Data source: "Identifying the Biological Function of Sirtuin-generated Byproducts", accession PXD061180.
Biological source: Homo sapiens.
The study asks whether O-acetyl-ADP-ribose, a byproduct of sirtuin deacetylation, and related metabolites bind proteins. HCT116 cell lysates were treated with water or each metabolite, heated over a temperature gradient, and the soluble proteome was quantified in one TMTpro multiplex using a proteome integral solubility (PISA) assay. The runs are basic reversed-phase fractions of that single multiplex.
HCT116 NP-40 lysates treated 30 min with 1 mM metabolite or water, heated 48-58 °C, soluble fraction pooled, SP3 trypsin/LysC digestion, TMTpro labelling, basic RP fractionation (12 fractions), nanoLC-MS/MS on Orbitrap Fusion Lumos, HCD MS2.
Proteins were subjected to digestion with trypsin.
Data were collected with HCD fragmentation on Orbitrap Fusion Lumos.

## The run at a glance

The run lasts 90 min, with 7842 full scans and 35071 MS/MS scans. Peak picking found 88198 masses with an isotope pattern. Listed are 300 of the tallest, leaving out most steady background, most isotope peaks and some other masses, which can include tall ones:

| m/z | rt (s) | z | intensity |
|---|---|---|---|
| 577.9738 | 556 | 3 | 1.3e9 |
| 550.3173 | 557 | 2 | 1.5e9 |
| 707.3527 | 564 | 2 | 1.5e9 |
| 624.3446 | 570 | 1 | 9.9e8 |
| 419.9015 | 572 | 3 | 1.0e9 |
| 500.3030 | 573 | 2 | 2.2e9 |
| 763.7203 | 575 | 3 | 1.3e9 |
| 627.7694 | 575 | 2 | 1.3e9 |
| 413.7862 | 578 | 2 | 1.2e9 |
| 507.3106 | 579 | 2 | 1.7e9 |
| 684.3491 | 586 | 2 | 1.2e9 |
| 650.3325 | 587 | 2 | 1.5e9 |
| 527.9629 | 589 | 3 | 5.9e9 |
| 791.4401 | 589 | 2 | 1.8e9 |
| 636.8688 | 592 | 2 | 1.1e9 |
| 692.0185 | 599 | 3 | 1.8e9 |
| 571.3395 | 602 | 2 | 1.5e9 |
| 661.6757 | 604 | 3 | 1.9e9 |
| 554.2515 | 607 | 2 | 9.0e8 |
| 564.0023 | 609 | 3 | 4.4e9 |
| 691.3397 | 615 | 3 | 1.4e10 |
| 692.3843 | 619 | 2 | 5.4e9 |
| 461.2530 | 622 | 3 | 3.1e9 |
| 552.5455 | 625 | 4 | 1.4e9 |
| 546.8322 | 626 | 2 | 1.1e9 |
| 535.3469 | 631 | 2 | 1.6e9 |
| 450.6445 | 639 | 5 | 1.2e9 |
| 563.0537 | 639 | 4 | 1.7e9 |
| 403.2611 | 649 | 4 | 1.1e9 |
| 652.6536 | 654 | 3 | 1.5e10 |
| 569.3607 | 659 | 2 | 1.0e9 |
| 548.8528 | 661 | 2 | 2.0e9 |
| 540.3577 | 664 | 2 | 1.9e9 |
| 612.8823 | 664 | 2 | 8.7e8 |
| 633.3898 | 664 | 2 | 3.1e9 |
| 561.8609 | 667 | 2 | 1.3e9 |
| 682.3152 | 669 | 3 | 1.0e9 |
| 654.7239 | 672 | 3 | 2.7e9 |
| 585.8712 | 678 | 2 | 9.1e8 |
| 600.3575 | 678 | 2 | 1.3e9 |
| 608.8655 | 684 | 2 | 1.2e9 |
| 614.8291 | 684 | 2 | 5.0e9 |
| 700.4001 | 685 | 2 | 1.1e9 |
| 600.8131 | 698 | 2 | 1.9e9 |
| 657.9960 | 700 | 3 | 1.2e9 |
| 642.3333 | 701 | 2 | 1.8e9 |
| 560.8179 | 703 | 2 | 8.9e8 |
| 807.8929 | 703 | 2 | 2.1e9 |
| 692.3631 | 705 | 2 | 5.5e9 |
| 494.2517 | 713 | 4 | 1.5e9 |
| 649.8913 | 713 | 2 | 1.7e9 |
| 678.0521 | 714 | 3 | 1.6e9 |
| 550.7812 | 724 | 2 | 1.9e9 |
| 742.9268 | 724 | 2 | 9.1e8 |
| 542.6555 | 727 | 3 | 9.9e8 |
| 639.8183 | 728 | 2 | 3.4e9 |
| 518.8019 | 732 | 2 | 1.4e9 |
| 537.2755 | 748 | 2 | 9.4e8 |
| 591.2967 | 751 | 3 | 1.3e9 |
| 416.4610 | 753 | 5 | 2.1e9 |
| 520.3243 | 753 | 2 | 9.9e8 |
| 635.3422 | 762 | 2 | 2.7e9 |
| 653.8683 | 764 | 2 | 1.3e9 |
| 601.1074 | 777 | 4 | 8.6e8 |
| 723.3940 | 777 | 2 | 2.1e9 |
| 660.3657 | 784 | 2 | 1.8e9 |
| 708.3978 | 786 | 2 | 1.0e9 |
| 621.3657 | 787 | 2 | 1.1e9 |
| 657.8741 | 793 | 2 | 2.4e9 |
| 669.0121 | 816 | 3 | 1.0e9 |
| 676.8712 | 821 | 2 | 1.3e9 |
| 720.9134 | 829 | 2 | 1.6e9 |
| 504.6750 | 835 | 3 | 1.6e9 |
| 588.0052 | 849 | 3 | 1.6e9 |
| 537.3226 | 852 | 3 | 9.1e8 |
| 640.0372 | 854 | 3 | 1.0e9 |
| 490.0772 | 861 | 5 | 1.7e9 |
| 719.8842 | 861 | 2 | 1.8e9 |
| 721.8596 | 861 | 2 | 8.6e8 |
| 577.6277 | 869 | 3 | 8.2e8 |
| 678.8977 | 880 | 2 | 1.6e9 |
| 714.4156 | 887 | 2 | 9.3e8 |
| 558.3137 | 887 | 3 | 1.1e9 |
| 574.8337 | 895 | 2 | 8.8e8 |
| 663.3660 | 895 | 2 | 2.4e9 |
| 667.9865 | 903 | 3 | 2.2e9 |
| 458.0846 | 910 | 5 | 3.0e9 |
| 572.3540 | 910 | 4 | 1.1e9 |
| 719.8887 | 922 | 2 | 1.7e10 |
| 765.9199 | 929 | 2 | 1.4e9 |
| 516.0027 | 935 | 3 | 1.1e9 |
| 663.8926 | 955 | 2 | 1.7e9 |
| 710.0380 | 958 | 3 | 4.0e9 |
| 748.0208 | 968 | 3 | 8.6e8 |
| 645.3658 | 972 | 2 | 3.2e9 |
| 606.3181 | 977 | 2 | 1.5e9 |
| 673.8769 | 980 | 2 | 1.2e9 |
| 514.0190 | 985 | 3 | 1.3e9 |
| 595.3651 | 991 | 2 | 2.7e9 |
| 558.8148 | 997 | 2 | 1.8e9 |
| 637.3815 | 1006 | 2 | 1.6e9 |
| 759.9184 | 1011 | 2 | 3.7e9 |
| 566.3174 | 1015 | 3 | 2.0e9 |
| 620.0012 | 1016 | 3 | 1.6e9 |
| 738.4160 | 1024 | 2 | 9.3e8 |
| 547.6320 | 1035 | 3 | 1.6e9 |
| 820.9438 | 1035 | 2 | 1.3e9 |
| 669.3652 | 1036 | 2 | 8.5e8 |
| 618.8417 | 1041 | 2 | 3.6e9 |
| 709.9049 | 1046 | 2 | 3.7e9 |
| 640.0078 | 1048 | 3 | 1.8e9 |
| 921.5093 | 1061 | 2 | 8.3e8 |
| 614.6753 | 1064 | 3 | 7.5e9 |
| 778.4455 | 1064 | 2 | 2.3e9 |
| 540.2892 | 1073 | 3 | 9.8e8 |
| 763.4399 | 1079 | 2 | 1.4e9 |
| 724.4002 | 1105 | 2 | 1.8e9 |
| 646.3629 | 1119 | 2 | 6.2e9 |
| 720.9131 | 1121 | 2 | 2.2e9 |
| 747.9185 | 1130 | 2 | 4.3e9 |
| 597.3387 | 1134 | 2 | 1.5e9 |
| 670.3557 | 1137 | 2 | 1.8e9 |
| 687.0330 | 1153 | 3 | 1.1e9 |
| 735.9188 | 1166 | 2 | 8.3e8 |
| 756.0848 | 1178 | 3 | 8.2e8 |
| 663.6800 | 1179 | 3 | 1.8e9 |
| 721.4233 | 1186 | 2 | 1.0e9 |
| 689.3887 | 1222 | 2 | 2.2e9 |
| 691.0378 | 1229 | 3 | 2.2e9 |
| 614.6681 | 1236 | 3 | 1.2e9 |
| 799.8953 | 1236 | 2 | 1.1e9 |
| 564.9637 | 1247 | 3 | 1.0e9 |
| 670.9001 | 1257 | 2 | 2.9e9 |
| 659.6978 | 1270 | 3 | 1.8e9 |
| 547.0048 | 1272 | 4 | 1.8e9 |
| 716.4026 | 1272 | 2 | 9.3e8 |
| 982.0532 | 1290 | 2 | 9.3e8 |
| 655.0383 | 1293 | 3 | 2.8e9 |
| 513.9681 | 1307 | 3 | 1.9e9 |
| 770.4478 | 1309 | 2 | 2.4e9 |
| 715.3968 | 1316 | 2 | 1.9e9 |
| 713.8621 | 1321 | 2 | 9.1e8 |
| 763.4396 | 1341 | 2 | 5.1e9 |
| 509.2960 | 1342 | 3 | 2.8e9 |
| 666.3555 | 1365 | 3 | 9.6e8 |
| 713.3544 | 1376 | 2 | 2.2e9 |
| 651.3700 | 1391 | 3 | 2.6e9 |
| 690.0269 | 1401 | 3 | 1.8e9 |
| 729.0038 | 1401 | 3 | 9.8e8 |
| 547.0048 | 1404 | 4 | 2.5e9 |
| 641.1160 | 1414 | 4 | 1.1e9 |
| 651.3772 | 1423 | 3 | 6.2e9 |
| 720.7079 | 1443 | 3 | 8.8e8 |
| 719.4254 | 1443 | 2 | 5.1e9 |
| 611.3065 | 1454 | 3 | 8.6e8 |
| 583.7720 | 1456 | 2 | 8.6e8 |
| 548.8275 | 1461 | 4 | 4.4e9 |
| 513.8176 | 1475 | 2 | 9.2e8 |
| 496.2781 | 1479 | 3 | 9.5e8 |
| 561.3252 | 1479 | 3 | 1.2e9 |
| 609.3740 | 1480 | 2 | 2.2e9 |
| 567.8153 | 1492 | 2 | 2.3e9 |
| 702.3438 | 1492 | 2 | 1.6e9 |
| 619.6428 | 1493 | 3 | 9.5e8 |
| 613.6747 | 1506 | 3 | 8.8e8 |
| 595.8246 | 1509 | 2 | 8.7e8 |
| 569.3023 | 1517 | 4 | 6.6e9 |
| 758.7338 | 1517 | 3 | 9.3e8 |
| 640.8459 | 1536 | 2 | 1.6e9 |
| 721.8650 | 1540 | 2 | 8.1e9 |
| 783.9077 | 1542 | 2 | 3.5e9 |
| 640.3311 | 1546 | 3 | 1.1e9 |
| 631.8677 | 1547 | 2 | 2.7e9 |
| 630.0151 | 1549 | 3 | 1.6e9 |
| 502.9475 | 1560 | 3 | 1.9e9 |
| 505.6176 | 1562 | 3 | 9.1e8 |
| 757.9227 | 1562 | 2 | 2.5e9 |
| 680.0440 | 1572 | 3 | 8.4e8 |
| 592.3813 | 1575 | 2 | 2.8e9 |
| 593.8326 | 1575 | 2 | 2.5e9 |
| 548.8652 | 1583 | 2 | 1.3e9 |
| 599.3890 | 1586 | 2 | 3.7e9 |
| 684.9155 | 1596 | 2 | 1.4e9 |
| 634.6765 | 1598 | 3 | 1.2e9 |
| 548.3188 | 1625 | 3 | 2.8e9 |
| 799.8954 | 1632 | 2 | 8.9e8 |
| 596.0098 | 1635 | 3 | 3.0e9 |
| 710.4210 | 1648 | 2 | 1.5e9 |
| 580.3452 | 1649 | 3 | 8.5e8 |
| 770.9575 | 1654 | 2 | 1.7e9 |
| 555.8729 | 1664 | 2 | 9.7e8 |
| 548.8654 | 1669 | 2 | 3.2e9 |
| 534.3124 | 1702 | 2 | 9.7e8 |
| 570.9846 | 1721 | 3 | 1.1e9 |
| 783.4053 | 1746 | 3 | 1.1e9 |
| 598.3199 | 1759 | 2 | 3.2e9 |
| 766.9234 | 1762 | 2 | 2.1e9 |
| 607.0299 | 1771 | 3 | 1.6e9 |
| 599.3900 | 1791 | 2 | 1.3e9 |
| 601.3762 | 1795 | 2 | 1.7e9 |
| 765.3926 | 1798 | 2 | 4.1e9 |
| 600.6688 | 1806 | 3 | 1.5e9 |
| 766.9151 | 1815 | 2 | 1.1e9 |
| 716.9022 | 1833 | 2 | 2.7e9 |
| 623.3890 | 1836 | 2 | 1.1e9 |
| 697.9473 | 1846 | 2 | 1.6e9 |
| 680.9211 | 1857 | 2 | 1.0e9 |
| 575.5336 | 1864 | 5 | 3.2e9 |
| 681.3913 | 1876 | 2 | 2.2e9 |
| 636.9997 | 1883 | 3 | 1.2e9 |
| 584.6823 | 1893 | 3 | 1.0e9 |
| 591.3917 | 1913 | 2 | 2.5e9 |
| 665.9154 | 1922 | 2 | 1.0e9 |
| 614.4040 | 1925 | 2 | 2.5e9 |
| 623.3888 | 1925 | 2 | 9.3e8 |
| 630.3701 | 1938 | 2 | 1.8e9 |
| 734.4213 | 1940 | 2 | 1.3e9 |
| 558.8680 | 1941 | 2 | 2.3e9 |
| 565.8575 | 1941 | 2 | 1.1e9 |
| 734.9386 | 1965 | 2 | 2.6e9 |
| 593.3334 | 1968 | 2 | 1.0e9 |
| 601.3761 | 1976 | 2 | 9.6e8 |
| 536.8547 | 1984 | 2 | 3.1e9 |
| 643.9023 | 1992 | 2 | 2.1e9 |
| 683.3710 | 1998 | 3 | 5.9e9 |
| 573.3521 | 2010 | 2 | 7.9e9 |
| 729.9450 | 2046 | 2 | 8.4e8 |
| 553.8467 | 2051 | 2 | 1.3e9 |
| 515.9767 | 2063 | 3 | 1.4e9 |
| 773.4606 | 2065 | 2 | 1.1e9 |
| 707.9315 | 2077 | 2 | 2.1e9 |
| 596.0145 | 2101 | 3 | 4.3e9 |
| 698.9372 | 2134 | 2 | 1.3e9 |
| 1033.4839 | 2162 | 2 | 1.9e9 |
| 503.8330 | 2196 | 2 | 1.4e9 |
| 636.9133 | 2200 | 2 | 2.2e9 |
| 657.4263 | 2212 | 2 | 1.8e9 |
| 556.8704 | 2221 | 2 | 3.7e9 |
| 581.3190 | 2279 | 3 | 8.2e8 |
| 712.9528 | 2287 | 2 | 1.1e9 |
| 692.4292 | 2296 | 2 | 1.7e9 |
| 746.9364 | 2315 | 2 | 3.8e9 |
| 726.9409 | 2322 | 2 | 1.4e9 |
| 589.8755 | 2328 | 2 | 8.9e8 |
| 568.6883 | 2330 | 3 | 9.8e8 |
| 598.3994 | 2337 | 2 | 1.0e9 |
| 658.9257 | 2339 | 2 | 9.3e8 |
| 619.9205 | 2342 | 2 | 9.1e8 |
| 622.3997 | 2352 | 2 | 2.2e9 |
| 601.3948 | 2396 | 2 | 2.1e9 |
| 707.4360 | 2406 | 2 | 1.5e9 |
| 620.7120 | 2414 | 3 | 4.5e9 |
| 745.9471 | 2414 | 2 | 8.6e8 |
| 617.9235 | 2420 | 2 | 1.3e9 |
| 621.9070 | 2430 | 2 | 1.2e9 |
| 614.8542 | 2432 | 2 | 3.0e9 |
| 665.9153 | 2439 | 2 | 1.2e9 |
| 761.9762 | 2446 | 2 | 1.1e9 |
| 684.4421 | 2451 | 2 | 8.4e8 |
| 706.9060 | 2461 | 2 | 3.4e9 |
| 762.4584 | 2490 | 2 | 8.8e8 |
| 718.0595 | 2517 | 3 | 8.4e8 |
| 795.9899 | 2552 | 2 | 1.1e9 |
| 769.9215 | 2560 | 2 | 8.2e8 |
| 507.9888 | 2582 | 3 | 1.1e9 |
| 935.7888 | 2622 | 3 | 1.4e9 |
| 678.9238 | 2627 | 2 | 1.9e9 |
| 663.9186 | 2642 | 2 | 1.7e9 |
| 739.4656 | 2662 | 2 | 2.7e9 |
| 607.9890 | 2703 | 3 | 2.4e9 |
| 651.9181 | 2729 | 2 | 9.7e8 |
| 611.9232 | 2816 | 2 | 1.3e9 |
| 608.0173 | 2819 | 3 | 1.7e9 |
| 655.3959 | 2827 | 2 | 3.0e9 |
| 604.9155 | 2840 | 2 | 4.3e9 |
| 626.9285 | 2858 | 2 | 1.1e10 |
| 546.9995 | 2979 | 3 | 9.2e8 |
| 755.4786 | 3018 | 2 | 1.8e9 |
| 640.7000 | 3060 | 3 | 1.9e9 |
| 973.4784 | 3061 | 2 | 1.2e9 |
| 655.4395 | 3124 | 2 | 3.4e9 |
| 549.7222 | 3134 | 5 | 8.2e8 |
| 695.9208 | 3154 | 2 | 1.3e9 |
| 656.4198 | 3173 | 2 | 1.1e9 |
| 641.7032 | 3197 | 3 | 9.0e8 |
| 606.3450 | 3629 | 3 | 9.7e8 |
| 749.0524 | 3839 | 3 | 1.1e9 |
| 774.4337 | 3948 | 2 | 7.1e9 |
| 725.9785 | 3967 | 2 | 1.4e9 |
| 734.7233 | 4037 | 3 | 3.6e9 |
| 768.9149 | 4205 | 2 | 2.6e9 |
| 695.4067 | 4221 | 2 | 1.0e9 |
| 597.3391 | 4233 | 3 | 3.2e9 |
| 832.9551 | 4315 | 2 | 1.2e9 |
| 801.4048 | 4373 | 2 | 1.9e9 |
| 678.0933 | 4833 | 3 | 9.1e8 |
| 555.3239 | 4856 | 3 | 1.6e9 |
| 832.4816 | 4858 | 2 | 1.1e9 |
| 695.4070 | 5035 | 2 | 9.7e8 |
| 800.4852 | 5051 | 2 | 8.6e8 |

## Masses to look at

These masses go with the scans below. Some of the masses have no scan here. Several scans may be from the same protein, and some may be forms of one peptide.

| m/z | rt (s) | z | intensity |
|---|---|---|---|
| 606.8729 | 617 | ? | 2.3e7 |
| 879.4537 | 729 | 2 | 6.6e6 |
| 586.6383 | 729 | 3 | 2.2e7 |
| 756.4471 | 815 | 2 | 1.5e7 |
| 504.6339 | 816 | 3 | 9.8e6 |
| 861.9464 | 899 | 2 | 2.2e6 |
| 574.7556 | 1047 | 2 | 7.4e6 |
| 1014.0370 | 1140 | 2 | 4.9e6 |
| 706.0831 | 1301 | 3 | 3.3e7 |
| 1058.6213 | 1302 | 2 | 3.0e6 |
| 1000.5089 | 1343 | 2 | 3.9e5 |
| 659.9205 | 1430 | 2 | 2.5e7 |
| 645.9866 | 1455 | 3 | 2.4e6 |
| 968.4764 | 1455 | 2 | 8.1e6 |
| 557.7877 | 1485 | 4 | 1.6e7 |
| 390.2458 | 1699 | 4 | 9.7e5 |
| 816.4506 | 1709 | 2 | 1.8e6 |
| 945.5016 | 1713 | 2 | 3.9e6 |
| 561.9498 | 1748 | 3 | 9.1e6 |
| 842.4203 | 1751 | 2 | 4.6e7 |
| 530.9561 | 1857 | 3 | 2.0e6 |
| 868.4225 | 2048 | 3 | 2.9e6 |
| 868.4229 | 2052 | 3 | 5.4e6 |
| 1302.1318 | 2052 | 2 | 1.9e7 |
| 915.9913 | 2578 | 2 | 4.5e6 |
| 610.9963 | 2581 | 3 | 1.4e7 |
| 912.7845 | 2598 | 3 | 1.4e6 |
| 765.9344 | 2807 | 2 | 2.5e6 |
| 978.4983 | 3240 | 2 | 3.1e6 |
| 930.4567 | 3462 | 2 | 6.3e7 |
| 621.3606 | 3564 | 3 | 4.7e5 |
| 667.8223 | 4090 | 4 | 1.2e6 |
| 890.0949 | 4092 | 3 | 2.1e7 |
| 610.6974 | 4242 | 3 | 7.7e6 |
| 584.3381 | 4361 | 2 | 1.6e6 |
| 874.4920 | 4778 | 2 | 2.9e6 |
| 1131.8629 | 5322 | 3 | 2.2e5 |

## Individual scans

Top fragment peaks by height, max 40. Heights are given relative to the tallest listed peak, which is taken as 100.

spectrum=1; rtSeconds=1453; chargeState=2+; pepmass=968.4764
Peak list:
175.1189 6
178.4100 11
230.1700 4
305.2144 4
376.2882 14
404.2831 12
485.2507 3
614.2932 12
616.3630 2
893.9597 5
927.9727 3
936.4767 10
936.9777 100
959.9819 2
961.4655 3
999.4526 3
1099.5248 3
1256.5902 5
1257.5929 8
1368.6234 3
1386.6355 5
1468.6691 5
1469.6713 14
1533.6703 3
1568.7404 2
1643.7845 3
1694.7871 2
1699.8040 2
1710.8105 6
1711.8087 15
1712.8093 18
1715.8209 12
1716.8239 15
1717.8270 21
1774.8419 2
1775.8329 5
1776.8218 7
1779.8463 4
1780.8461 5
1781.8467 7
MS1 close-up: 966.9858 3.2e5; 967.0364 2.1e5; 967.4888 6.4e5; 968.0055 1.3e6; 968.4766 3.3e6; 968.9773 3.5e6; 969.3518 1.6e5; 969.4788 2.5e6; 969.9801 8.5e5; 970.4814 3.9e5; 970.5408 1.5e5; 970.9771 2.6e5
Hits:
1) [+304.2071]-VM[+15.9949]EGTVAAQDEFYR | fairly high
Annotated peaks: y1 175.1189, y3 485.2507, y4 614.2932, y8 999.4526, y11 1256.5902, b1 404.2831, y13-CH4SO 1468.6691, b3-CH4SO 616.3630, a1 376.2882, precursor-CH4SO++ 936.4767, intact tag 305.2144

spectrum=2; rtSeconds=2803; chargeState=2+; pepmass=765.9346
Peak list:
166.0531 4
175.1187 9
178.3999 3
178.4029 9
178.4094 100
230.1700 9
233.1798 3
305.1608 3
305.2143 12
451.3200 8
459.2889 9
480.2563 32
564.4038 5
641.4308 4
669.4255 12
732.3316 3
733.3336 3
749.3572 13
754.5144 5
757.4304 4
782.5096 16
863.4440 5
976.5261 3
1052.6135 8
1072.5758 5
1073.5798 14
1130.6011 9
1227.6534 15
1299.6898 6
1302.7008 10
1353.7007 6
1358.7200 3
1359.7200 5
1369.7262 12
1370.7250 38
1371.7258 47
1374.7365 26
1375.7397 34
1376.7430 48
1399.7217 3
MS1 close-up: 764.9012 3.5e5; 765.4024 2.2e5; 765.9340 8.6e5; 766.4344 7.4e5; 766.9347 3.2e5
Hits:
1) [+304.2071]-PGPLLPGDSAFR | fairly high
Annotated peaks: y1 175.1187, y4 480.2563, y7 749.3572, y10 1072.5758, b2 459.2889, b4 669.4255, b5 782.5096, y2-NH3 305.1608, y7-NH3 732.3316, a4 641.4308, a5 754.5144, intact tag 305.2143

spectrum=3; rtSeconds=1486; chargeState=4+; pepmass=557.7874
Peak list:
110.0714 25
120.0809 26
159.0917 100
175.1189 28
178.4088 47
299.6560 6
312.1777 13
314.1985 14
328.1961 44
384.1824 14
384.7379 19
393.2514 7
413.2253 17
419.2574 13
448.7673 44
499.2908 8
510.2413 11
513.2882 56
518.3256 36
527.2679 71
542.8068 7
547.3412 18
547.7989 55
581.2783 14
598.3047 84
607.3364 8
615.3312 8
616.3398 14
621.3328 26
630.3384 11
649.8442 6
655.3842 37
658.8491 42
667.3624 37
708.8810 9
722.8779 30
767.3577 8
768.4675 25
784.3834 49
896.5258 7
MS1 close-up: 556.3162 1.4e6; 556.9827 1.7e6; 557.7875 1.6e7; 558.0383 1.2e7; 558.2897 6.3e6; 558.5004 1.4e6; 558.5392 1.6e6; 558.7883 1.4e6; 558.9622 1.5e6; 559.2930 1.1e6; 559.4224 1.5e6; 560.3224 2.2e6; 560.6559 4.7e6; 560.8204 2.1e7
Hits:
1) [+304.2071]-NVHIQESFGQWANTHR | high
Annotated peaks: y1 175.1189, y2 312.1777, y3 413.2253, y4 527.2679, y5 598.3047, y5++ 299.6560, y6 784.3834, b1 419.2574, b2 518.3256, b3 655.3842, b3++ 328.1961, b4 768.4675, b4++ 384.7379, b5 896.5258, b5++ 448.7673, b6++ 513.2882, b8++ 630.3384, b9++ 658.8491, b10++ 722.8779, y4-NH3 510.2413, y5-NH3 581.2783, y6-NH3 767.3577, y6-NH3++ 384.1824, b7-H2O++ 547.7989, b8-H2O++ 621.3328, b9-H2O++ 649.8442, imm H 110.0714, imm F 120.0809, imm W 159.0917

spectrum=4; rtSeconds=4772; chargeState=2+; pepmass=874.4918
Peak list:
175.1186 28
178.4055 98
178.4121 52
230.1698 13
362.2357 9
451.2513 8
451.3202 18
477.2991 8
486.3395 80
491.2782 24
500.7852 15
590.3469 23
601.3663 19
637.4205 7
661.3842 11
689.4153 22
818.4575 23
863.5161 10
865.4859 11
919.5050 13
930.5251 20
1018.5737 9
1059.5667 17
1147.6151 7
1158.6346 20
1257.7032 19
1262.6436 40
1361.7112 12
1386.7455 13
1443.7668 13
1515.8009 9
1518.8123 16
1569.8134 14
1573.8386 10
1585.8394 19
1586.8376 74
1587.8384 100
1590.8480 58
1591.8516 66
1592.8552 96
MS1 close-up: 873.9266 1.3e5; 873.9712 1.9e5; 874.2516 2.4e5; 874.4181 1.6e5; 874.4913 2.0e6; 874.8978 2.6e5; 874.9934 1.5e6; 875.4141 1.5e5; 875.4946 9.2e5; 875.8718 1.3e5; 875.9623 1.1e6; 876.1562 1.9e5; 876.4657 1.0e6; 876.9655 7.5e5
Hits:
1) [+304.2071]-GEVVETVEDVIVR | high
Annotated peaks: y1 175.1186, y4 486.3395, y5 601.3663, y8 930.5251, y9 1059.5667, y10 1158.6346, y11 1257.7032, y12 1386.7455, b1 362.2357, b2 491.2782, b3 590.3469, b4 689.4153, b5 818.4575, b6 919.5050, b7 1018.5737, b8 1147.6151, b9 1262.6436, b10 1361.7112, precursor-H2O++ 865.4859

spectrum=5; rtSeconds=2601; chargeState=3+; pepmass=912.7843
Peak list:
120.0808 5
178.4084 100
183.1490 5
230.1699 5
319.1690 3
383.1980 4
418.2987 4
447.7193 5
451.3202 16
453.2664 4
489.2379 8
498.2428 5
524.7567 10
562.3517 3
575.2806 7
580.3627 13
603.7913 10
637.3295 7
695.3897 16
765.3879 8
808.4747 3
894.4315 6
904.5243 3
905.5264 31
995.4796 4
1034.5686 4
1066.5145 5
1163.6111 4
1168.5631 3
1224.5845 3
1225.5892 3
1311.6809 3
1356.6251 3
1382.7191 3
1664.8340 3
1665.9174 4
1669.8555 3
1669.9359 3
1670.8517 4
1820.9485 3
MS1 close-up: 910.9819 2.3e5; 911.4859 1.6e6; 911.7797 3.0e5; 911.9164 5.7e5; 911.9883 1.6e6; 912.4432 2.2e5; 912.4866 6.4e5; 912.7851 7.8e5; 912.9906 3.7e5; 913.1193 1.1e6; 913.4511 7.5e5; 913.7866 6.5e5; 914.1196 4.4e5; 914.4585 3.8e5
Hits:
1) [+304.2071]-M[+15.9949]NAQETATGMAFEEPIDEK[+304.2071] | high
Annotated peaks: y1 451.3202, y2 580.3627, y3 695.3897, y4 808.4747, y5 905.5264, y5++ 453.2664, y6 1034.5686, y7 1163.6111, b3 637.3295, b4 765.3879, b5 894.4315, b6 995.4796, b7 1066.5145, b9 1224.5845, y2-H2O 562.3517, imm F 120.0808, b9 13C 1225.5892

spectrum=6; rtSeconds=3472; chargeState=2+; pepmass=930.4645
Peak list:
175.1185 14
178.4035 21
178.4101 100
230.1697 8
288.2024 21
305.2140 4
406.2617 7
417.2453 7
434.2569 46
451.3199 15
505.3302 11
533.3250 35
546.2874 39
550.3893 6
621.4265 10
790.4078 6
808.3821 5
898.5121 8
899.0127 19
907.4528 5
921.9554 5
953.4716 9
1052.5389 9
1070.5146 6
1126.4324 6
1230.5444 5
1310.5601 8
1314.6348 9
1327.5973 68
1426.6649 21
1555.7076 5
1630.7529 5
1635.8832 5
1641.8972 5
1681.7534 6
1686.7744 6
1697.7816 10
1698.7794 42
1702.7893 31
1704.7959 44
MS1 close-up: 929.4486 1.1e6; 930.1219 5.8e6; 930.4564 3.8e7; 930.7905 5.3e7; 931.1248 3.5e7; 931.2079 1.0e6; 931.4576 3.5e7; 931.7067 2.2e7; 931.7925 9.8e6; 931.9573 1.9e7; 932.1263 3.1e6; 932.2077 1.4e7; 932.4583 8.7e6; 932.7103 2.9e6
Hits:
1) [+304.2071]-EVPC[+57.0215]YVFDEELR | high
Annotated peaks: y1 175.1185, y2 288.2024, y3 417.2453, y4 546.2874, y6 808.3821, y7 907.4528, y8 1070.5146, y9 1230.5444, y10 1327.5973, y11 1426.6649, b1 434.2569, b2 533.3250, b4 790.4078, b5 953.4716, b6 1052.5389, b8 1314.6348, y10-NH3 1310.5601, a1 406.2617, a2 505.3302, precursor-NH3++ 921.9554, intact tag 305.2140

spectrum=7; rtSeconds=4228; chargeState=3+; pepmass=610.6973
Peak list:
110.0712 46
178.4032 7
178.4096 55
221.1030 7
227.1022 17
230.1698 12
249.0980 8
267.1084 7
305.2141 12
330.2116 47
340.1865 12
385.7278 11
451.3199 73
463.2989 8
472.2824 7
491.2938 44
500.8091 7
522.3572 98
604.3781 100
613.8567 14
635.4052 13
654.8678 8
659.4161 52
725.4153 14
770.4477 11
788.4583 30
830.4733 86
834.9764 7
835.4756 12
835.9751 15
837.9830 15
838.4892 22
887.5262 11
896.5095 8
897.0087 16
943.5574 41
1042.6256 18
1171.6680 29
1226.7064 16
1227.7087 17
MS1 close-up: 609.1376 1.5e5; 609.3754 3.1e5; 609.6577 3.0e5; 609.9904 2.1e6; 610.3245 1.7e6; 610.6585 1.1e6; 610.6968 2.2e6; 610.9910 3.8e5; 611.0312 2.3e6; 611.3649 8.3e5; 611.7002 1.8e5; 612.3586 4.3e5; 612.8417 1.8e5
Hits:
1) [+304.2071]-WLPELVEHAK[+304.2071] | high
Annotated peaks: y1 451.3199, y2 522.3572, y3 659.4161, y3++ 330.2116, y4 788.4583, y5 887.5262, y6++ 500.8091, y8 1226.7064, y8++ 613.8567, b1 491.2938, b2 604.3781, b4 830.4733, b5 943.5574, b6 1042.6256, b7 1171.6680, b8++ 654.8678, y4-H2O 770.4477, y4-H2O++ 385.7278, a1 463.2989, int PE 227.1022, int EH-H2O 249.0980, int EH 267.1084, int LPE 340.1865, imm H 110.0712, intact tag 305.2141, y8 13C 1227.7087

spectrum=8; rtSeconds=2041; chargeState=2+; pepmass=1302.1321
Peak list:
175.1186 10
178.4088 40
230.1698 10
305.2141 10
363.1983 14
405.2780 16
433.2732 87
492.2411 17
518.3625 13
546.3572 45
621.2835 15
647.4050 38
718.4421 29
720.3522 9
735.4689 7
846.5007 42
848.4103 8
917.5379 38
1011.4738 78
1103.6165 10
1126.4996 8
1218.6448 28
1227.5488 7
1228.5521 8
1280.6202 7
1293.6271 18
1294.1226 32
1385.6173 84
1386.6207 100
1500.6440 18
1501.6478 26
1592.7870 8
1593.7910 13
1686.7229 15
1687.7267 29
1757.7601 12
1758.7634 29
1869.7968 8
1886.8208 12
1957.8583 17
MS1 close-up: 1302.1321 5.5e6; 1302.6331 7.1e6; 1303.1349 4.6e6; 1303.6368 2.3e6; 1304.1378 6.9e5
Hits:
1) [+304.2071]-QITAQAWDGTTDYQVEETSR | high
Annotated peaks: y1 175.1186, y3 363.1983, y4 492.2411, y5 621.2835, y6 720.3522, y7 848.4103, y8 1011.4738, y9 1126.4996, y10 1227.5488, y12 1385.6173, y13 1500.6440, y14 1686.7229, y15 1757.7601, b1 433.2732, b2 546.3572, b3 647.4050, b4 718.4421, b5 846.5007, b6 917.5379, b7 1103.6165, b8 1218.6448, b12 1592.7870, a1 405.2780, a2 518.3625, precursor-NH3++ 1293.6271, intact tag 305.2141, y10 13C 1228.5521, precursor-NH3++ 13C 1294.1226, y12 13C 1386.6207, y13 13C 1501.6478, b12 13C 1593.7910, y14 13C 1687.7267

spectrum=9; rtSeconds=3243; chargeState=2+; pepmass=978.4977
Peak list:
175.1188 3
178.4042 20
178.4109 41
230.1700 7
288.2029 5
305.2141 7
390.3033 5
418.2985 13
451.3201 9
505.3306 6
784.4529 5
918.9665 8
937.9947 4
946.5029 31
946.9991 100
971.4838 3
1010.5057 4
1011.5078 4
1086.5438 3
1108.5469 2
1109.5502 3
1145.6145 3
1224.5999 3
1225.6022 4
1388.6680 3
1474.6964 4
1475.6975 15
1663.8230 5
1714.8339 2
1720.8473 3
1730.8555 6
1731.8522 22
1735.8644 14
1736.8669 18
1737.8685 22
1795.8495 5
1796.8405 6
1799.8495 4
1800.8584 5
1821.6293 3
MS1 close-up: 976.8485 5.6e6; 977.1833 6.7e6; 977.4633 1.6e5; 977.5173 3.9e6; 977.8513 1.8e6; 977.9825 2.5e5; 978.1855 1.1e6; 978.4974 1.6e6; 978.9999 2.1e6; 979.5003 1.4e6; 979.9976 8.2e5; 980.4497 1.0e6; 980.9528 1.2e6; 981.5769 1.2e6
Hits:
1) [+304.2071]-LSYYDGM[+15.9949]IQLNYR | fairly high
Annotated peaks: y1 175.1188, y8 1010.5057, b1 418.2985, b2 505.3306, y10-CH4SO 1224.5999, y12-CH4SO 1474.6964, b7-CH4SO 1086.5438, a1 390.3033, precursor-CH4SO++ 946.5029, intact tag 305.2141, y8 13C 1011.5078, y10-CH4SO 13C 1225.6022

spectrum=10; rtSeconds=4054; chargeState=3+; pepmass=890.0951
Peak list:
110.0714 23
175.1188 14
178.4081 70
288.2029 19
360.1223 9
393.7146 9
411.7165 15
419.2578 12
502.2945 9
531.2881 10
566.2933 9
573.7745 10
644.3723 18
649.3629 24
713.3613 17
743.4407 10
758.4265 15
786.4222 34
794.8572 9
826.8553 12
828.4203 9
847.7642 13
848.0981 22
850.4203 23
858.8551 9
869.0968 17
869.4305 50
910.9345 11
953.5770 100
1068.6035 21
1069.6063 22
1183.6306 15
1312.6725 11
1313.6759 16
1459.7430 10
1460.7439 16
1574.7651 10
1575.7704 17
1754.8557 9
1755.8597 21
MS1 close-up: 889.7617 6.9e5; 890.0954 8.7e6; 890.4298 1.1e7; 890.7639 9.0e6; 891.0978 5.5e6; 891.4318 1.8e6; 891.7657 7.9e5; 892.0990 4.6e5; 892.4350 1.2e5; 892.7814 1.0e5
Hits:
1) [+304.2071]-NM[+15.9949]FHPM[+15.9949]DFEDDPLVLNEIR | high
Annotated peaks: y1 175.1188, y2 288.2029, y4 531.2881, y5 644.3723, y6 743.4407, y8 953.5770, y9 1068.6035, y10 1183.6306, y11 1312.6725, y12 1459.7430, y13 1574.7651, b1 419.2578, b2 566.2933, b3 713.3613, b4 850.4203, y15-CH4SO 1754.8557, b2-CH4SO 502.2945, b3-CH4SO 649.3629, b4-CH4SO 786.4222, int PM[+15.9949]D 360.1223, imm H 110.0714, y9 13C 1069.6063, y11 13C 1313.6759, y12 13C 1460.7439, y13 13C 1575.7704

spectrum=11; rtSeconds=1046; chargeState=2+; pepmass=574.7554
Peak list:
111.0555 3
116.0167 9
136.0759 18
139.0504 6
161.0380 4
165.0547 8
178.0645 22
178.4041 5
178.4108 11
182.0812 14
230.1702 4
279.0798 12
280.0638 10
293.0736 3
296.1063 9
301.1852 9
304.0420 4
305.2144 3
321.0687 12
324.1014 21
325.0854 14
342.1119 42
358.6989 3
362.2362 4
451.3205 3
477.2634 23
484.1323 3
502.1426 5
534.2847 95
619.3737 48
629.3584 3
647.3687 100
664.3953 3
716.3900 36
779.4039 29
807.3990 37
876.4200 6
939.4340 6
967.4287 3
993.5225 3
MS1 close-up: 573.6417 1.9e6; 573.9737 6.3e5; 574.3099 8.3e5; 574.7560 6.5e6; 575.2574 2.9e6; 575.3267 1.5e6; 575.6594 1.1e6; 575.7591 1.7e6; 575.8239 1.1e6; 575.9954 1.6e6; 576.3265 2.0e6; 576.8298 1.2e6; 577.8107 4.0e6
Hits:
1) [+304.2071]-GDGLC[+57.0215]C[+57.0215]Y | high
Annotated peaks: y1 182.0812, y2 342.1119, y3 502.1426, b1 362.2362, b2 477.2634, b3 534.2847, b4 647.3687, b5 807.3990, b6 967.4287, y2-H2O 324.1014, y3-H2O 484.1323, b4-H2O 629.3584, a4 619.3737, a5 779.4039, a6 939.4340, int C[+57.0215]C[+57.0215]-CO 293.0736, int C[+57.0215]C[+57.0215] 321.0687, imm Y 136.0759, intact tag 305.2144

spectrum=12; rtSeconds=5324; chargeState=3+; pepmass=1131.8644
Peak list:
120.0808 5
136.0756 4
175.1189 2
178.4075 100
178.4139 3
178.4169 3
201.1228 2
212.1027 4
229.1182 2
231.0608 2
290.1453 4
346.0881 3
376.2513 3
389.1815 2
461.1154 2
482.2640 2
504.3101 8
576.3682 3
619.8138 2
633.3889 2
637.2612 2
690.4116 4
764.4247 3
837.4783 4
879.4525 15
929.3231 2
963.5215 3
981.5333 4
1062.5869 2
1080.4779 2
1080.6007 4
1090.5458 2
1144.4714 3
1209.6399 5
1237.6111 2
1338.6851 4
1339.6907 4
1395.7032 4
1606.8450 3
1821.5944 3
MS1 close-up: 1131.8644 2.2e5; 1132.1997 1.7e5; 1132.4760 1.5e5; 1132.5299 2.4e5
Hits:
1) [+304.2071]-GTLGGFGSVEEGPLSTGSSFILSSDDDDDDI | fairly high
Annotated peaks: b3 576.3682, b4 633.3889, b5 690.4116, b6 837.4783, b8 981.5333, b9 1080.6007, b10 1209.6399, b11 1338.6851, b12 1395.7032, y2-H2O 229.1182, b8-H2O 963.5215, b9-H2O 1062.5869, int DDD 346.0881, int DDDD 461.1154, imm F 120.0808, b11 13C 1339.6907

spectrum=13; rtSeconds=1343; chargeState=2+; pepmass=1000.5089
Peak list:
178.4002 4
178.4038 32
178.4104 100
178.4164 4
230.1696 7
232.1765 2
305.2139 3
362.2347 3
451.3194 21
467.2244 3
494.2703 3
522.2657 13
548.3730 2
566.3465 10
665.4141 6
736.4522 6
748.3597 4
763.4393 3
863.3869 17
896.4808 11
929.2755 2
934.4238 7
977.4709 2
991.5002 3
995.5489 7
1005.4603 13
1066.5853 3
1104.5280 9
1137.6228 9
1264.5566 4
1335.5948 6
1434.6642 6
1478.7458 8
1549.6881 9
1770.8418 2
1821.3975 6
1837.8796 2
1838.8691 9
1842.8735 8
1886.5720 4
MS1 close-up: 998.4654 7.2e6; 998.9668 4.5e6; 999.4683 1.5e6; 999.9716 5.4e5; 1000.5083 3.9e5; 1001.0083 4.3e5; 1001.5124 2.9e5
Hits:
1) [+304.2071]-GC[+57.0215]PEDAAVC[+57.0215]AVDK[+304.2071] | high
Annotated peaks: y1 451.3194, y2 566.3465, y3 665.4141, y4 736.4522, y5 896.4808, y6 995.5489, y7 1066.5853, y8 1137.6228, y11 1478.7458, b1 362.2347, b2 522.2657, b4 748.3597, b5 863.3869, b6 934.4238, b7 1005.4603, b8 1104.5280, b9 1264.5566, b10 1335.5948, b11 1434.6642, b12 1549.6881, a2 494.2703, a7 977.4709, precursor-H2O++ 991.5002, intact tag 305.2139

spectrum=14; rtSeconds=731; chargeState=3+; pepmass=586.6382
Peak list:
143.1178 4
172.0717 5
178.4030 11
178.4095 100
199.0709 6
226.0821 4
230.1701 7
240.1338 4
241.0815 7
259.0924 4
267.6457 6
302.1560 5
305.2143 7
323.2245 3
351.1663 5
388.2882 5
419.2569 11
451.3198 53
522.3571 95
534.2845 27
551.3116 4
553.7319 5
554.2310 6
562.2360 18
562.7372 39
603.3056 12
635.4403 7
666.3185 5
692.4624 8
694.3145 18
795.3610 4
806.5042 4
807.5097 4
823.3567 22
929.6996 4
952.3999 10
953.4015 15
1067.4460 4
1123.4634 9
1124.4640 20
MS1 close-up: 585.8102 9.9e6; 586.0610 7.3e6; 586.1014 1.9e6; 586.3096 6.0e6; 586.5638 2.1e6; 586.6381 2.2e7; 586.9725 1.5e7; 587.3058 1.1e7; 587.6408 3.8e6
Hits:
1) [+304.2071]-NDC[+57.0215]EENGLAK[+304.2071] | high
Annotated peaks: y1 451.3198, y2 522.3571, y3 635.4403, y4 692.4624, y5 806.5042, b1 419.2569, b2 534.2845, b3 694.3145, b4 823.3567, b5 952.3999, b7 1123.4634, a3 666.3185, a4 795.3610, int NG 172.0717, int EE-H2O 241.0815, int EE 259.0924, intact tag 305.2143

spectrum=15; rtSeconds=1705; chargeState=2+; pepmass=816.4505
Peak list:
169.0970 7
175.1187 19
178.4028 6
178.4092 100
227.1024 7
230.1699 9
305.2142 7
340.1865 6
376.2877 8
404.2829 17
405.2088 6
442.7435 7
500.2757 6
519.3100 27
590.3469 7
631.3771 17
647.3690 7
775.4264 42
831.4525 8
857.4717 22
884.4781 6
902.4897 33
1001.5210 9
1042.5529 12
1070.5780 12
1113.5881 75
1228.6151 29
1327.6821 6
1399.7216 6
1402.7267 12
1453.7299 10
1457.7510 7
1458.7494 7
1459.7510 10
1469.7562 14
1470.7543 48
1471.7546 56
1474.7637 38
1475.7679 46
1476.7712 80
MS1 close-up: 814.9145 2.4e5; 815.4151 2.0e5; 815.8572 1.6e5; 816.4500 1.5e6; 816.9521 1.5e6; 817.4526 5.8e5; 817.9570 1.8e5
Hits:
1) [+304.2071]-VDAGQPELLTER | high
Annotated peaks: y1 175.1187, y3 405.2088, y5 631.3771, y7 857.4717, y9 1042.5529, y10 1113.5881, y11 1228.6151, b1 404.2829, b2 519.3100, b3 590.3469, b4 647.3690, b5 775.4264, b7 1001.5210, a1 376.2877, int PEL 340.1865, intact tag 305.2142

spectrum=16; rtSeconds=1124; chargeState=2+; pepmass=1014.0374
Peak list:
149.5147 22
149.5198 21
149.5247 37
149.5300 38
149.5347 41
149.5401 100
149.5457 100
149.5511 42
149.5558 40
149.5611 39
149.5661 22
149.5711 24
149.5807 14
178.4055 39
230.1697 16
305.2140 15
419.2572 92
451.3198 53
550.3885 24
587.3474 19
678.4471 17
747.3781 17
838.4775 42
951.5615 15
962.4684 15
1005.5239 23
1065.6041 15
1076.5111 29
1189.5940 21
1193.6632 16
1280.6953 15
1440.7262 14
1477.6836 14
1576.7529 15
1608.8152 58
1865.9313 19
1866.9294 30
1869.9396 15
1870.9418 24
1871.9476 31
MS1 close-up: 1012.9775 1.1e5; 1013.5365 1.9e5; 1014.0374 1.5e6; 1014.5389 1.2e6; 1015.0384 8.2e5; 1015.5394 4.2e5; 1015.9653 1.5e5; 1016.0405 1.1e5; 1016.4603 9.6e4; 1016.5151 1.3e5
Hits:
1) [+304.2071]-NPAC[+57.0215]SGANIC[+57.0215]QVK[+304.2071] | high
Annotated peaks: y1 451.3198, y2 550.3885, y3 678.4471, y4 838.4775, y5 951.5615, y6 1065.6041, y8 1193.6632, y9 1280.6953, y10 1440.7262, y12 1608.8152, b1 419.2572, b3 587.3474, b4 747.3781, b7 962.4684, b8 1076.5111, b9 1189.5940, b11 1477.6836, b12 1576.7529, precursor-NH3++ 1005.5239, intact tag 305.2140

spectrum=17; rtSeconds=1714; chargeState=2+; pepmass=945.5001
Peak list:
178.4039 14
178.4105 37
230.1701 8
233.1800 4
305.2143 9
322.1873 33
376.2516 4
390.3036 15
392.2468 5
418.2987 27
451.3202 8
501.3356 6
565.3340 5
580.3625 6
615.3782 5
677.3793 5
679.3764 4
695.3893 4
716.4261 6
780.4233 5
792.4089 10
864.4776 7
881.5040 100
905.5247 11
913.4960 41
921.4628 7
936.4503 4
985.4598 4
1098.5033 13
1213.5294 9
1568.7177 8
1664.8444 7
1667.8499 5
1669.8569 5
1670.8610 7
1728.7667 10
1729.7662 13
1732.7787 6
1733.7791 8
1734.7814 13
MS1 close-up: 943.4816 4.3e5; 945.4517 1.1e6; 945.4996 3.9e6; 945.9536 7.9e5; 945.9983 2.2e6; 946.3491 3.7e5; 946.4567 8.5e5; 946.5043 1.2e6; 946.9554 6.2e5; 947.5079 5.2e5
Hits:
1) [+304.2071]-GM[+15.9949]AFEEPIDEK[+304.2071] | very low
Annotated peaks: y1 451.3202, y2 580.3625, y3 695.3893, y5 905.5247, b6 985.4598, y3-H2O 677.3793, b6-CH4SO 921.4628, precursor-CH4SO++ 913.4960, intact tag 305.2143

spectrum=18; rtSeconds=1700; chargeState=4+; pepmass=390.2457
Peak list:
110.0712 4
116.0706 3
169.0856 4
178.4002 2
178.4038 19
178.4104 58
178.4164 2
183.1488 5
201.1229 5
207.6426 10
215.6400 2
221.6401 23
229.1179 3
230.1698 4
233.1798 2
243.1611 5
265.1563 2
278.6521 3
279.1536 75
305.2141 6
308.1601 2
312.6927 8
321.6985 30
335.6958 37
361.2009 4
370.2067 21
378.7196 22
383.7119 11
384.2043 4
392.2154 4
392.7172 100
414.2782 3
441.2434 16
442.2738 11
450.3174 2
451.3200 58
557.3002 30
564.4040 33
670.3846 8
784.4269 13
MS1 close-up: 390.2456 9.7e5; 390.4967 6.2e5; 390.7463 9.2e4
Hits:
1) [+304.2071]-HDLNPLIK[+304.2071] | high
Annotated peaks: y1 451.3200, y2 564.4040, b1 442.2738, b1++ 221.6401, b2 557.3002, b2++ 279.1536, b3 670.3846, b3++ 335.6958, b4 784.4269, b4++ 392.7172, b5++ 441.2434, b4-H2O++ 383.7119, b4-NH3++ 384.2043, a1 414.2782, int DL-CO 201.1229, int DL 229.1179, imm H 110.0712, intact tag 305.2141

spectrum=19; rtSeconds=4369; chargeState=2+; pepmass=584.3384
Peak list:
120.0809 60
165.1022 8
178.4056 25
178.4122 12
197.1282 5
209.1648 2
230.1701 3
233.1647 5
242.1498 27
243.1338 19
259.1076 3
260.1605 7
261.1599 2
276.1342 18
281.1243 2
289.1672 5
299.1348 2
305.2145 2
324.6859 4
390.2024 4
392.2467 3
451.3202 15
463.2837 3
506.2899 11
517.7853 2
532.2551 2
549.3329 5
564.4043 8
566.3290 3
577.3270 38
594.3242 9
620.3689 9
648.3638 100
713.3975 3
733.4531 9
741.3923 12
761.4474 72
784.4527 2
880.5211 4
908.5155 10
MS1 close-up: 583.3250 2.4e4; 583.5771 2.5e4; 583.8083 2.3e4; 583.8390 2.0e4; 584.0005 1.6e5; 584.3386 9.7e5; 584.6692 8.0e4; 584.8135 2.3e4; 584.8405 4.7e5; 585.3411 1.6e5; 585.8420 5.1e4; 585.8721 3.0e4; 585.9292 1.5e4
Hits:
1) [+304.2071]-SNAALFQL | high
Annotated peaks: y2 260.1605, b1 392.2467, b2 506.2899, b3 577.3270, b4 648.3638, b5 761.4474, b6 908.5155, y2-H2O 242.1498, y2-NH3 243.1338, y3-NH3 390.2024, a3 549.3329, a4 620.3689, a5 733.4531, a6 880.5211, int LF-CO 233.1647, int LF 261.1599, int FQ 276.1342, imm F 120.0809, intact tag 305.2145

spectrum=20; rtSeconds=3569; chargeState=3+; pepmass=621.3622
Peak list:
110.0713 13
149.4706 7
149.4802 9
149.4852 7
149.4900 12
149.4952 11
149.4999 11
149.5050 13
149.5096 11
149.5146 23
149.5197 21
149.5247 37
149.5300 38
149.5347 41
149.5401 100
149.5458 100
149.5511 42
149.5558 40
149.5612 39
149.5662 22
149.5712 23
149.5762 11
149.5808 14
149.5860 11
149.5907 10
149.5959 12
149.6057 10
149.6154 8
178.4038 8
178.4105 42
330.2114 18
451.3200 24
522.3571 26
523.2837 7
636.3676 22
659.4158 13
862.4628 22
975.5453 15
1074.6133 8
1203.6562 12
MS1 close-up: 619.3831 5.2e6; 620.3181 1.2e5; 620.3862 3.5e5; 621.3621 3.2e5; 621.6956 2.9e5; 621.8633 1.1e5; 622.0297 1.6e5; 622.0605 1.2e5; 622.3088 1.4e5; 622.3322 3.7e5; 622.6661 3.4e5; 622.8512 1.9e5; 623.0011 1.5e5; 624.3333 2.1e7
Relative to scan 7, this peptide measures about 31.99 Da heavier. The peaks in common include that scan's y1, y2, y3 and y3++. Shifted by that mass: that scan's b1 to 523.2837, b2 to 636.3676, b4 to 862.4628, b5 to 975.5453, b6 to 1074.6133.
Hits:
1) [+304.2071]-W[+31.9898]LPELVEHAK[+304.2071] | fairly high
Annotated peaks: y1 451.3200, y2 522.3571, y3 659.4158, y3++ 330.2114, b1 523.2837, b2 636.3676, b4 862.4628, b5 975.5453, b6 1074.6133, b7 1203.6562, imm H 110.0713

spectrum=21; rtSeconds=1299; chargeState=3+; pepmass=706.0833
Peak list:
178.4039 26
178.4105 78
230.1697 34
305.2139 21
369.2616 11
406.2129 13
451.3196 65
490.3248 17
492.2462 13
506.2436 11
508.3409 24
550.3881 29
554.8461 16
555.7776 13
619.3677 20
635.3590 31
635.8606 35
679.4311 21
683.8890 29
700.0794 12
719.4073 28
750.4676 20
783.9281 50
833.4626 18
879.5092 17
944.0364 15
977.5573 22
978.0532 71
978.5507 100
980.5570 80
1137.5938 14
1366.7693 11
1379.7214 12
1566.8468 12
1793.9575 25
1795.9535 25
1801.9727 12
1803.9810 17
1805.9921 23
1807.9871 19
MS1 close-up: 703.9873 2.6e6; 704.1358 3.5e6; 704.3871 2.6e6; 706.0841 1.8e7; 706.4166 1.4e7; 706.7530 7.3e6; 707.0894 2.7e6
Hits:
1) [+304.2071]-K[+304.2071]LEEEEAEVK[+304.2071] | high
Annotated peaks: y1 451.3196, y2 550.3881, y3 679.4311, y4 750.4676, y5 879.5092, y7 1137.5938, y9 1379.7214, b1++ 369.2616, b3++ 490.3248, b4++ 554.8461, b5++ 619.3677, b6 1366.7693, b6++ 683.8890, b7++ 719.4073, b8 1566.8468, b8++ 783.9281, b9++ 833.4626, precursor-H2O+++ 700.0794, intact tag 305.2139

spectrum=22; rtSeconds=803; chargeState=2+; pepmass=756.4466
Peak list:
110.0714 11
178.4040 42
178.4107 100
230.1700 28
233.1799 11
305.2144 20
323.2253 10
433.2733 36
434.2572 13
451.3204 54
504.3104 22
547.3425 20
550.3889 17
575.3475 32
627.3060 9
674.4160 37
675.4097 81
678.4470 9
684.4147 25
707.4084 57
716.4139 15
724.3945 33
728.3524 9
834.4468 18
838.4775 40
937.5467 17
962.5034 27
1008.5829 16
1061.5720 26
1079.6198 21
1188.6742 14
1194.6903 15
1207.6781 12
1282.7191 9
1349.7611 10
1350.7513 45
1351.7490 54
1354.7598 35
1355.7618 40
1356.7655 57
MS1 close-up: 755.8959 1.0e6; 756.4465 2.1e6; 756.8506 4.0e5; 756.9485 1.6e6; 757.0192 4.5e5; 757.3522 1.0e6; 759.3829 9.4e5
Hits:
1) [+304.2071]-QAAVC[+57.0215]QVK[+304.2071] | high
Annotated peaks: y1 451.3204, y2 550.3889, y3 678.4470, y4 838.4775, y5 937.5467, y6 1008.5829, y7 1079.6198, b1 433.2733, b2 504.3104, b3 575.3475, b4 674.4160, b5 834.4468, b6 962.5034, b7 1061.5720, intact tag 305.2144

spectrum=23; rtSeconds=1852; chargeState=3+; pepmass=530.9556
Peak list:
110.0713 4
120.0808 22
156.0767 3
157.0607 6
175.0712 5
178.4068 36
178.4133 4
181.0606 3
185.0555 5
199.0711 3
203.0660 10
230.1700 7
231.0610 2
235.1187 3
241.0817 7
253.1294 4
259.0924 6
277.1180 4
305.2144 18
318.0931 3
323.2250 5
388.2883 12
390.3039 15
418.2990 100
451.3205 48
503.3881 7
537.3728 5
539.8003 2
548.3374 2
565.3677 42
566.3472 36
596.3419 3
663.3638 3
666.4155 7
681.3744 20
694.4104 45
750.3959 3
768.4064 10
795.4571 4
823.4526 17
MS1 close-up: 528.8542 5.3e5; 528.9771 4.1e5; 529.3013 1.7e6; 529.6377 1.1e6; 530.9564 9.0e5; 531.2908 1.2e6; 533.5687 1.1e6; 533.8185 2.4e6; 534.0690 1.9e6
Hits:
1) [+304.2071]-LFEESDDK[+304.2071] | high
Annotated peaks: y1 451.3205, y2 566.3472, y3 681.3744, y4 768.4064, b1 418.2990, b2 565.3677, b3 694.4104, b4 823.4526, y2-H2O 548.3374, y3-H2O 663.3638, y4-H2O 750.3959, a1 390.3039, a2 537.3728, a3 666.4155, a4 795.4571, int SD-CO 175.0712, int SD-H2O 185.0555, int SD 203.0660, int DD 231.0610, int EE-H2O 241.0817, int EE 259.0924, int FE 277.1180, int SDD 318.0931, imm F 120.0808, intact tag 305.2144

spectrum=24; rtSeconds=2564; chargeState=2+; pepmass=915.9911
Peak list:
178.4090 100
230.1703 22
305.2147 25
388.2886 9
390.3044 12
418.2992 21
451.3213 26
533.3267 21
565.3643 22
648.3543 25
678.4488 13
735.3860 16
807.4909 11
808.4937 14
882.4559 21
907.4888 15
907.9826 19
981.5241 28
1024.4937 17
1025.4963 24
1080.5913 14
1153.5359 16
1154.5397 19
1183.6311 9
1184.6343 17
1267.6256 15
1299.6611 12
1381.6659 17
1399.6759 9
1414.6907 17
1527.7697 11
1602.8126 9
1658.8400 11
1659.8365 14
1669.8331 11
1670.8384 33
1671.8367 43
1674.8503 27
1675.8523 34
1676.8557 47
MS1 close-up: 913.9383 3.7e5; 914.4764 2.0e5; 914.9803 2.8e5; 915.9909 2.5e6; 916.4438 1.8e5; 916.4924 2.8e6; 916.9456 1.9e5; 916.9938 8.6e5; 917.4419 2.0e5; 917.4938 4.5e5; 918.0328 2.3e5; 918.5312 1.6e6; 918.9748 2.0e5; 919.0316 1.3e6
Hits:
1) [+304.2071]-IDDFNDELNK[+304.2071] | high
Annotated peaks: y1 451.3213, y2 565.3643, y3 678.4488, y4 807.4909, y7 1183.6311, b1 418.2992, b2 533.3267, b3 648.3543, b6 1024.4937, b7 1153.5359, a1 390.3044, intact tag 305.2147, b7 13C 1154.5397

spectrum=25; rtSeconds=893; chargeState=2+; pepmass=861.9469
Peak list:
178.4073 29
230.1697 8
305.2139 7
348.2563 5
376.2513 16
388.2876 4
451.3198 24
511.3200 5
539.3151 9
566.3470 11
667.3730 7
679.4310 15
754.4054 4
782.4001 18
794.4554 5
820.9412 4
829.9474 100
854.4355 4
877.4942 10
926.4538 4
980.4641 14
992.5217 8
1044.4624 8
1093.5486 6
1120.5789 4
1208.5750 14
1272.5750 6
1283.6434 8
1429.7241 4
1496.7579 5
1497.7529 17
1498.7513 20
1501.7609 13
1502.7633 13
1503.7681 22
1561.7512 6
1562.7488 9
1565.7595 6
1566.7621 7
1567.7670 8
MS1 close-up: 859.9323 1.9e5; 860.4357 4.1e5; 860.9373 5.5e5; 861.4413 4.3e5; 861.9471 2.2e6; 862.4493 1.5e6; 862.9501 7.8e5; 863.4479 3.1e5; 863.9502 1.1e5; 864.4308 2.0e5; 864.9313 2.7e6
Hits:
1) [+304.2071]-AYQDM[+15.9949]DIDK[+304.2071] | high
Annotated peaks: y1 451.3198, y2 566.3470, y3 679.4310, y4 794.4554, b1 376.2513, b2 539.3151, b3 667.3730, b4 782.4001, b6 1044.4624, b8 1272.5750, y5-CH4SO 877.4942, y6-CH4SO 992.5217, y7-CH4SO 1120.5789, y8-CH4SO 1283.6434, b6-CH4SO 980.4641, b7-CH4SO 1093.5486, b8-CH4SO 1208.5750, a1 348.2563, a2 511.3200, a4 754.4054, precursor-CH4SO++ 829.9474, intact tag 305.2139

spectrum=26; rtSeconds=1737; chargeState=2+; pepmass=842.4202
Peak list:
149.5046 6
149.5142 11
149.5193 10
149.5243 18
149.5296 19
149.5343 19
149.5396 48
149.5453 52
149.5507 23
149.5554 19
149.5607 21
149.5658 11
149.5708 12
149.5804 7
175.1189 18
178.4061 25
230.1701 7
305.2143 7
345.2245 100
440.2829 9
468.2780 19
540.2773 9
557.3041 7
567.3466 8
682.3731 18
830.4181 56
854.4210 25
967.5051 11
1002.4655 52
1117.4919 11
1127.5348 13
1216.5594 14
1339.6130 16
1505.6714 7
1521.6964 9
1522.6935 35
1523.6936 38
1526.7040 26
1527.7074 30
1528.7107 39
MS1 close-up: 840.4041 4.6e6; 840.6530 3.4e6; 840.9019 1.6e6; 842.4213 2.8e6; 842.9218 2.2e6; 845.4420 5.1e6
Hits:
1) [+304.2071]-YVDGDLC[+57.0215]PDGIR | high
Annotated peaks: y1 175.1189, y3 345.2245, y5 557.3041, y7 830.4181, y9 1002.4655, y10 1117.4919, y11 1216.5594, b1 468.2780, b2 567.3466, b3 682.3731, b5 854.4210, b6 967.5051, b7 1127.5348, b9 1339.6130, y5-NH3 540.2773, a1 440.2829, intact tag 305.2143

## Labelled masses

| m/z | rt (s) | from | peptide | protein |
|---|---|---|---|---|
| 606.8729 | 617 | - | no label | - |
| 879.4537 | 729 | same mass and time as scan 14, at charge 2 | [+304.2071]-NDC[+57.0215]EENGLAK[+304.2071] | HTATSF1 |
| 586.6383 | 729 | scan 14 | [+304.2071]-NDC[+57.0215]EENGLAK[+304.2071] | HTATSF1 |
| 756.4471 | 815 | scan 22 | [+304.2071]-QAAVC[+57.0215]QVK[+304.2071] | IGF2R |
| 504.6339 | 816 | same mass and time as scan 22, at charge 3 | [+304.2071]-QAAVC[+57.0215]QVK[+304.2071] | IGF2R |
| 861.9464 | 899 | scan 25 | [+304.2071]-AYQDM[+15.9949]DIDK[+304.2071] | CHMP4A |
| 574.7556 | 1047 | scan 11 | [+304.2071]-GDGLC[+57.0215]C[+57.0215]Y | HTATSF1 |
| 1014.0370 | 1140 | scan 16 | [+304.2071]-NPAC[+57.0215]SGANIC[+57.0215]QVK[+304.2071] | IGF2R |
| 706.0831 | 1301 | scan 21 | [+304.2071]-K[+304.2071]LEEEEAEVK[+304.2071] | BRD8 |
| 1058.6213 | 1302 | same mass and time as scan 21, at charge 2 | [+304.2071]-K[+304.2071]LEEEEAEVK[+304.2071] | BRD8 |
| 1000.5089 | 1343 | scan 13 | [+304.2071]-GC[+57.0215]PEDAAVC[+57.0215]AVDK[+304.2071] | IGF2R |
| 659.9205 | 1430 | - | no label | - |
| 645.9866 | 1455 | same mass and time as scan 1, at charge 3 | [+304.2071]-VM[+15.9949]EGTVAAQDEFYR | CSK |
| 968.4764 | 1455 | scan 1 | [+304.2071]-VM[+15.9949]EGTVAAQDEFYR | CSK |
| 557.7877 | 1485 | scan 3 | [+304.2071]-NVHIQESFGQWANTHR | RILPL1 |
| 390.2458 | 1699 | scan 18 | [+304.2071]-HDLNPLIK[+304.2071] | IGF2R |
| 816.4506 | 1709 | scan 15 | [+304.2071]-VDAGQPELLTER | POLG2 |
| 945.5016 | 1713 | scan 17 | [+304.2071]-GM[+15.9949]AFEEPIDEK[+304.2071] (only a guess) | HTATSF1, if the peptide is right |
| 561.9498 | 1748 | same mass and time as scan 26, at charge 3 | [+304.2071]-YVDGDLC[+57.0215]PDGIR | IGF2R |
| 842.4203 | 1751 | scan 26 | [+304.2071]-YVDGDLC[+57.0215]PDGIR | IGF2R |
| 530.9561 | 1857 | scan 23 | [+304.2071]-LFEESDDK[+304.2071] | HTATSF1 |
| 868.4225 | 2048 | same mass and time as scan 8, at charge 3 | [+304.2071]-QITAQAWDGTTDYQVEETSR | HTATSF1 |
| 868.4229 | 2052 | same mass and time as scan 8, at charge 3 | [+304.2071]-QITAQAWDGTTDYQVEETSR | HTATSF1 |
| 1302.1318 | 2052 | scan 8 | [+304.2071]-QITAQAWDGTTDYQVEETSR | HTATSF1 |
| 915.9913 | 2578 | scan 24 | [+304.2071]-IDDFNDELNK[+304.2071] | NLRP2 |
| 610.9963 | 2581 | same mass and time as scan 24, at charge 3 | [+304.2071]-IDDFNDELNK[+304.2071] | NLRP2 |
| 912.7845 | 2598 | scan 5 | [+304.2071]-M[+15.9949]NAQETATGMAFEEPIDEK[+304.2071] | HTATSF1 |
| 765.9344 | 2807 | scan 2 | [+304.2071]-PGPLLPGDSAFR | POLG2 |
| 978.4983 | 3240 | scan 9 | [+304.2071]-LSYYDGM[+15.9949]IQLNYR | IGF2R |
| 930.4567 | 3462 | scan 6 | [+304.2071]-EVPC[+57.0215]YVFDEELR | IGF2R |
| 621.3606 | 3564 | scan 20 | [+304.2071]-W[+31.9898]LPELVEHAK[+304.2071] | ALDH6A1 |
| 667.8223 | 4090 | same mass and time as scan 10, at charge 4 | [+304.2071]-NM[+15.9949]FHPM[+15.9949]DFEDDPLVLNEIR | HTATSF1 |
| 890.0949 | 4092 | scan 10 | [+304.2071]-NM[+15.9949]FHPM[+15.9949]DFEDDPLVLNEIR | HTATSF1 |
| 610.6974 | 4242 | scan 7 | [+304.2071]-WLPELVEHAK[+304.2071] | ALDH6A1 |
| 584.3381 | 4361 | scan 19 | [+304.2071]-SNAALFQL | NLRP2 (or a close relative) |
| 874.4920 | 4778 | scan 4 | [+304.2071]-GEVVETVEDVIVR | BRD8 |
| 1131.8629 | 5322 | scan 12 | [+304.2071]-GTLGGFGSVEEGPLSTGSSFILSSDDDDDDI | HTATSF1 |

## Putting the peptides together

- Scans 2 and 15: 2 peptides of DNA polymerase subunit gamma-2 (POLG2, Q9UHN1). These scans cover residues 25-36 and 135-146 of its 485 residues.
- Scans 4 and 21: 2 peptides of Bromodomain-containing protein 8 (BRD8, Q9H0E9). These scans cover residues 86-98 and 150-159 of its 1235 residues.
- Scans 5, 8, 10, 11, 12, 14 and 23: 7 peptides of 17S U2 SnRNP complex component HTATSF1 (HTATSF1, O43719). These scans cover residues 182-188, 270-288, 341-360, 411-429, 510-519, 672-679 and 725-755 of its 755 residues. Scan 17 may belong here too.
- Scans 6, 9, 13, 16, 18, 22 and 26: 7 peptides of Cation-independent mannose-6-phosphate receptor (IGF2R, P11717). These scans cover residues 171-182, 184-191, 378-385, 530-542, 698-710, 1455-1466 and 2185-2197 of its 2491 residues.
- Scans 19 and 24: 2 peptides of NACHT, LRR and PYD domains-containing protein 2 (NLRP2, Q9NX02). These scans cover residues 387-394 and 1020-1029 of its 1062 residues. 1 of the peptides could also come from a close relative.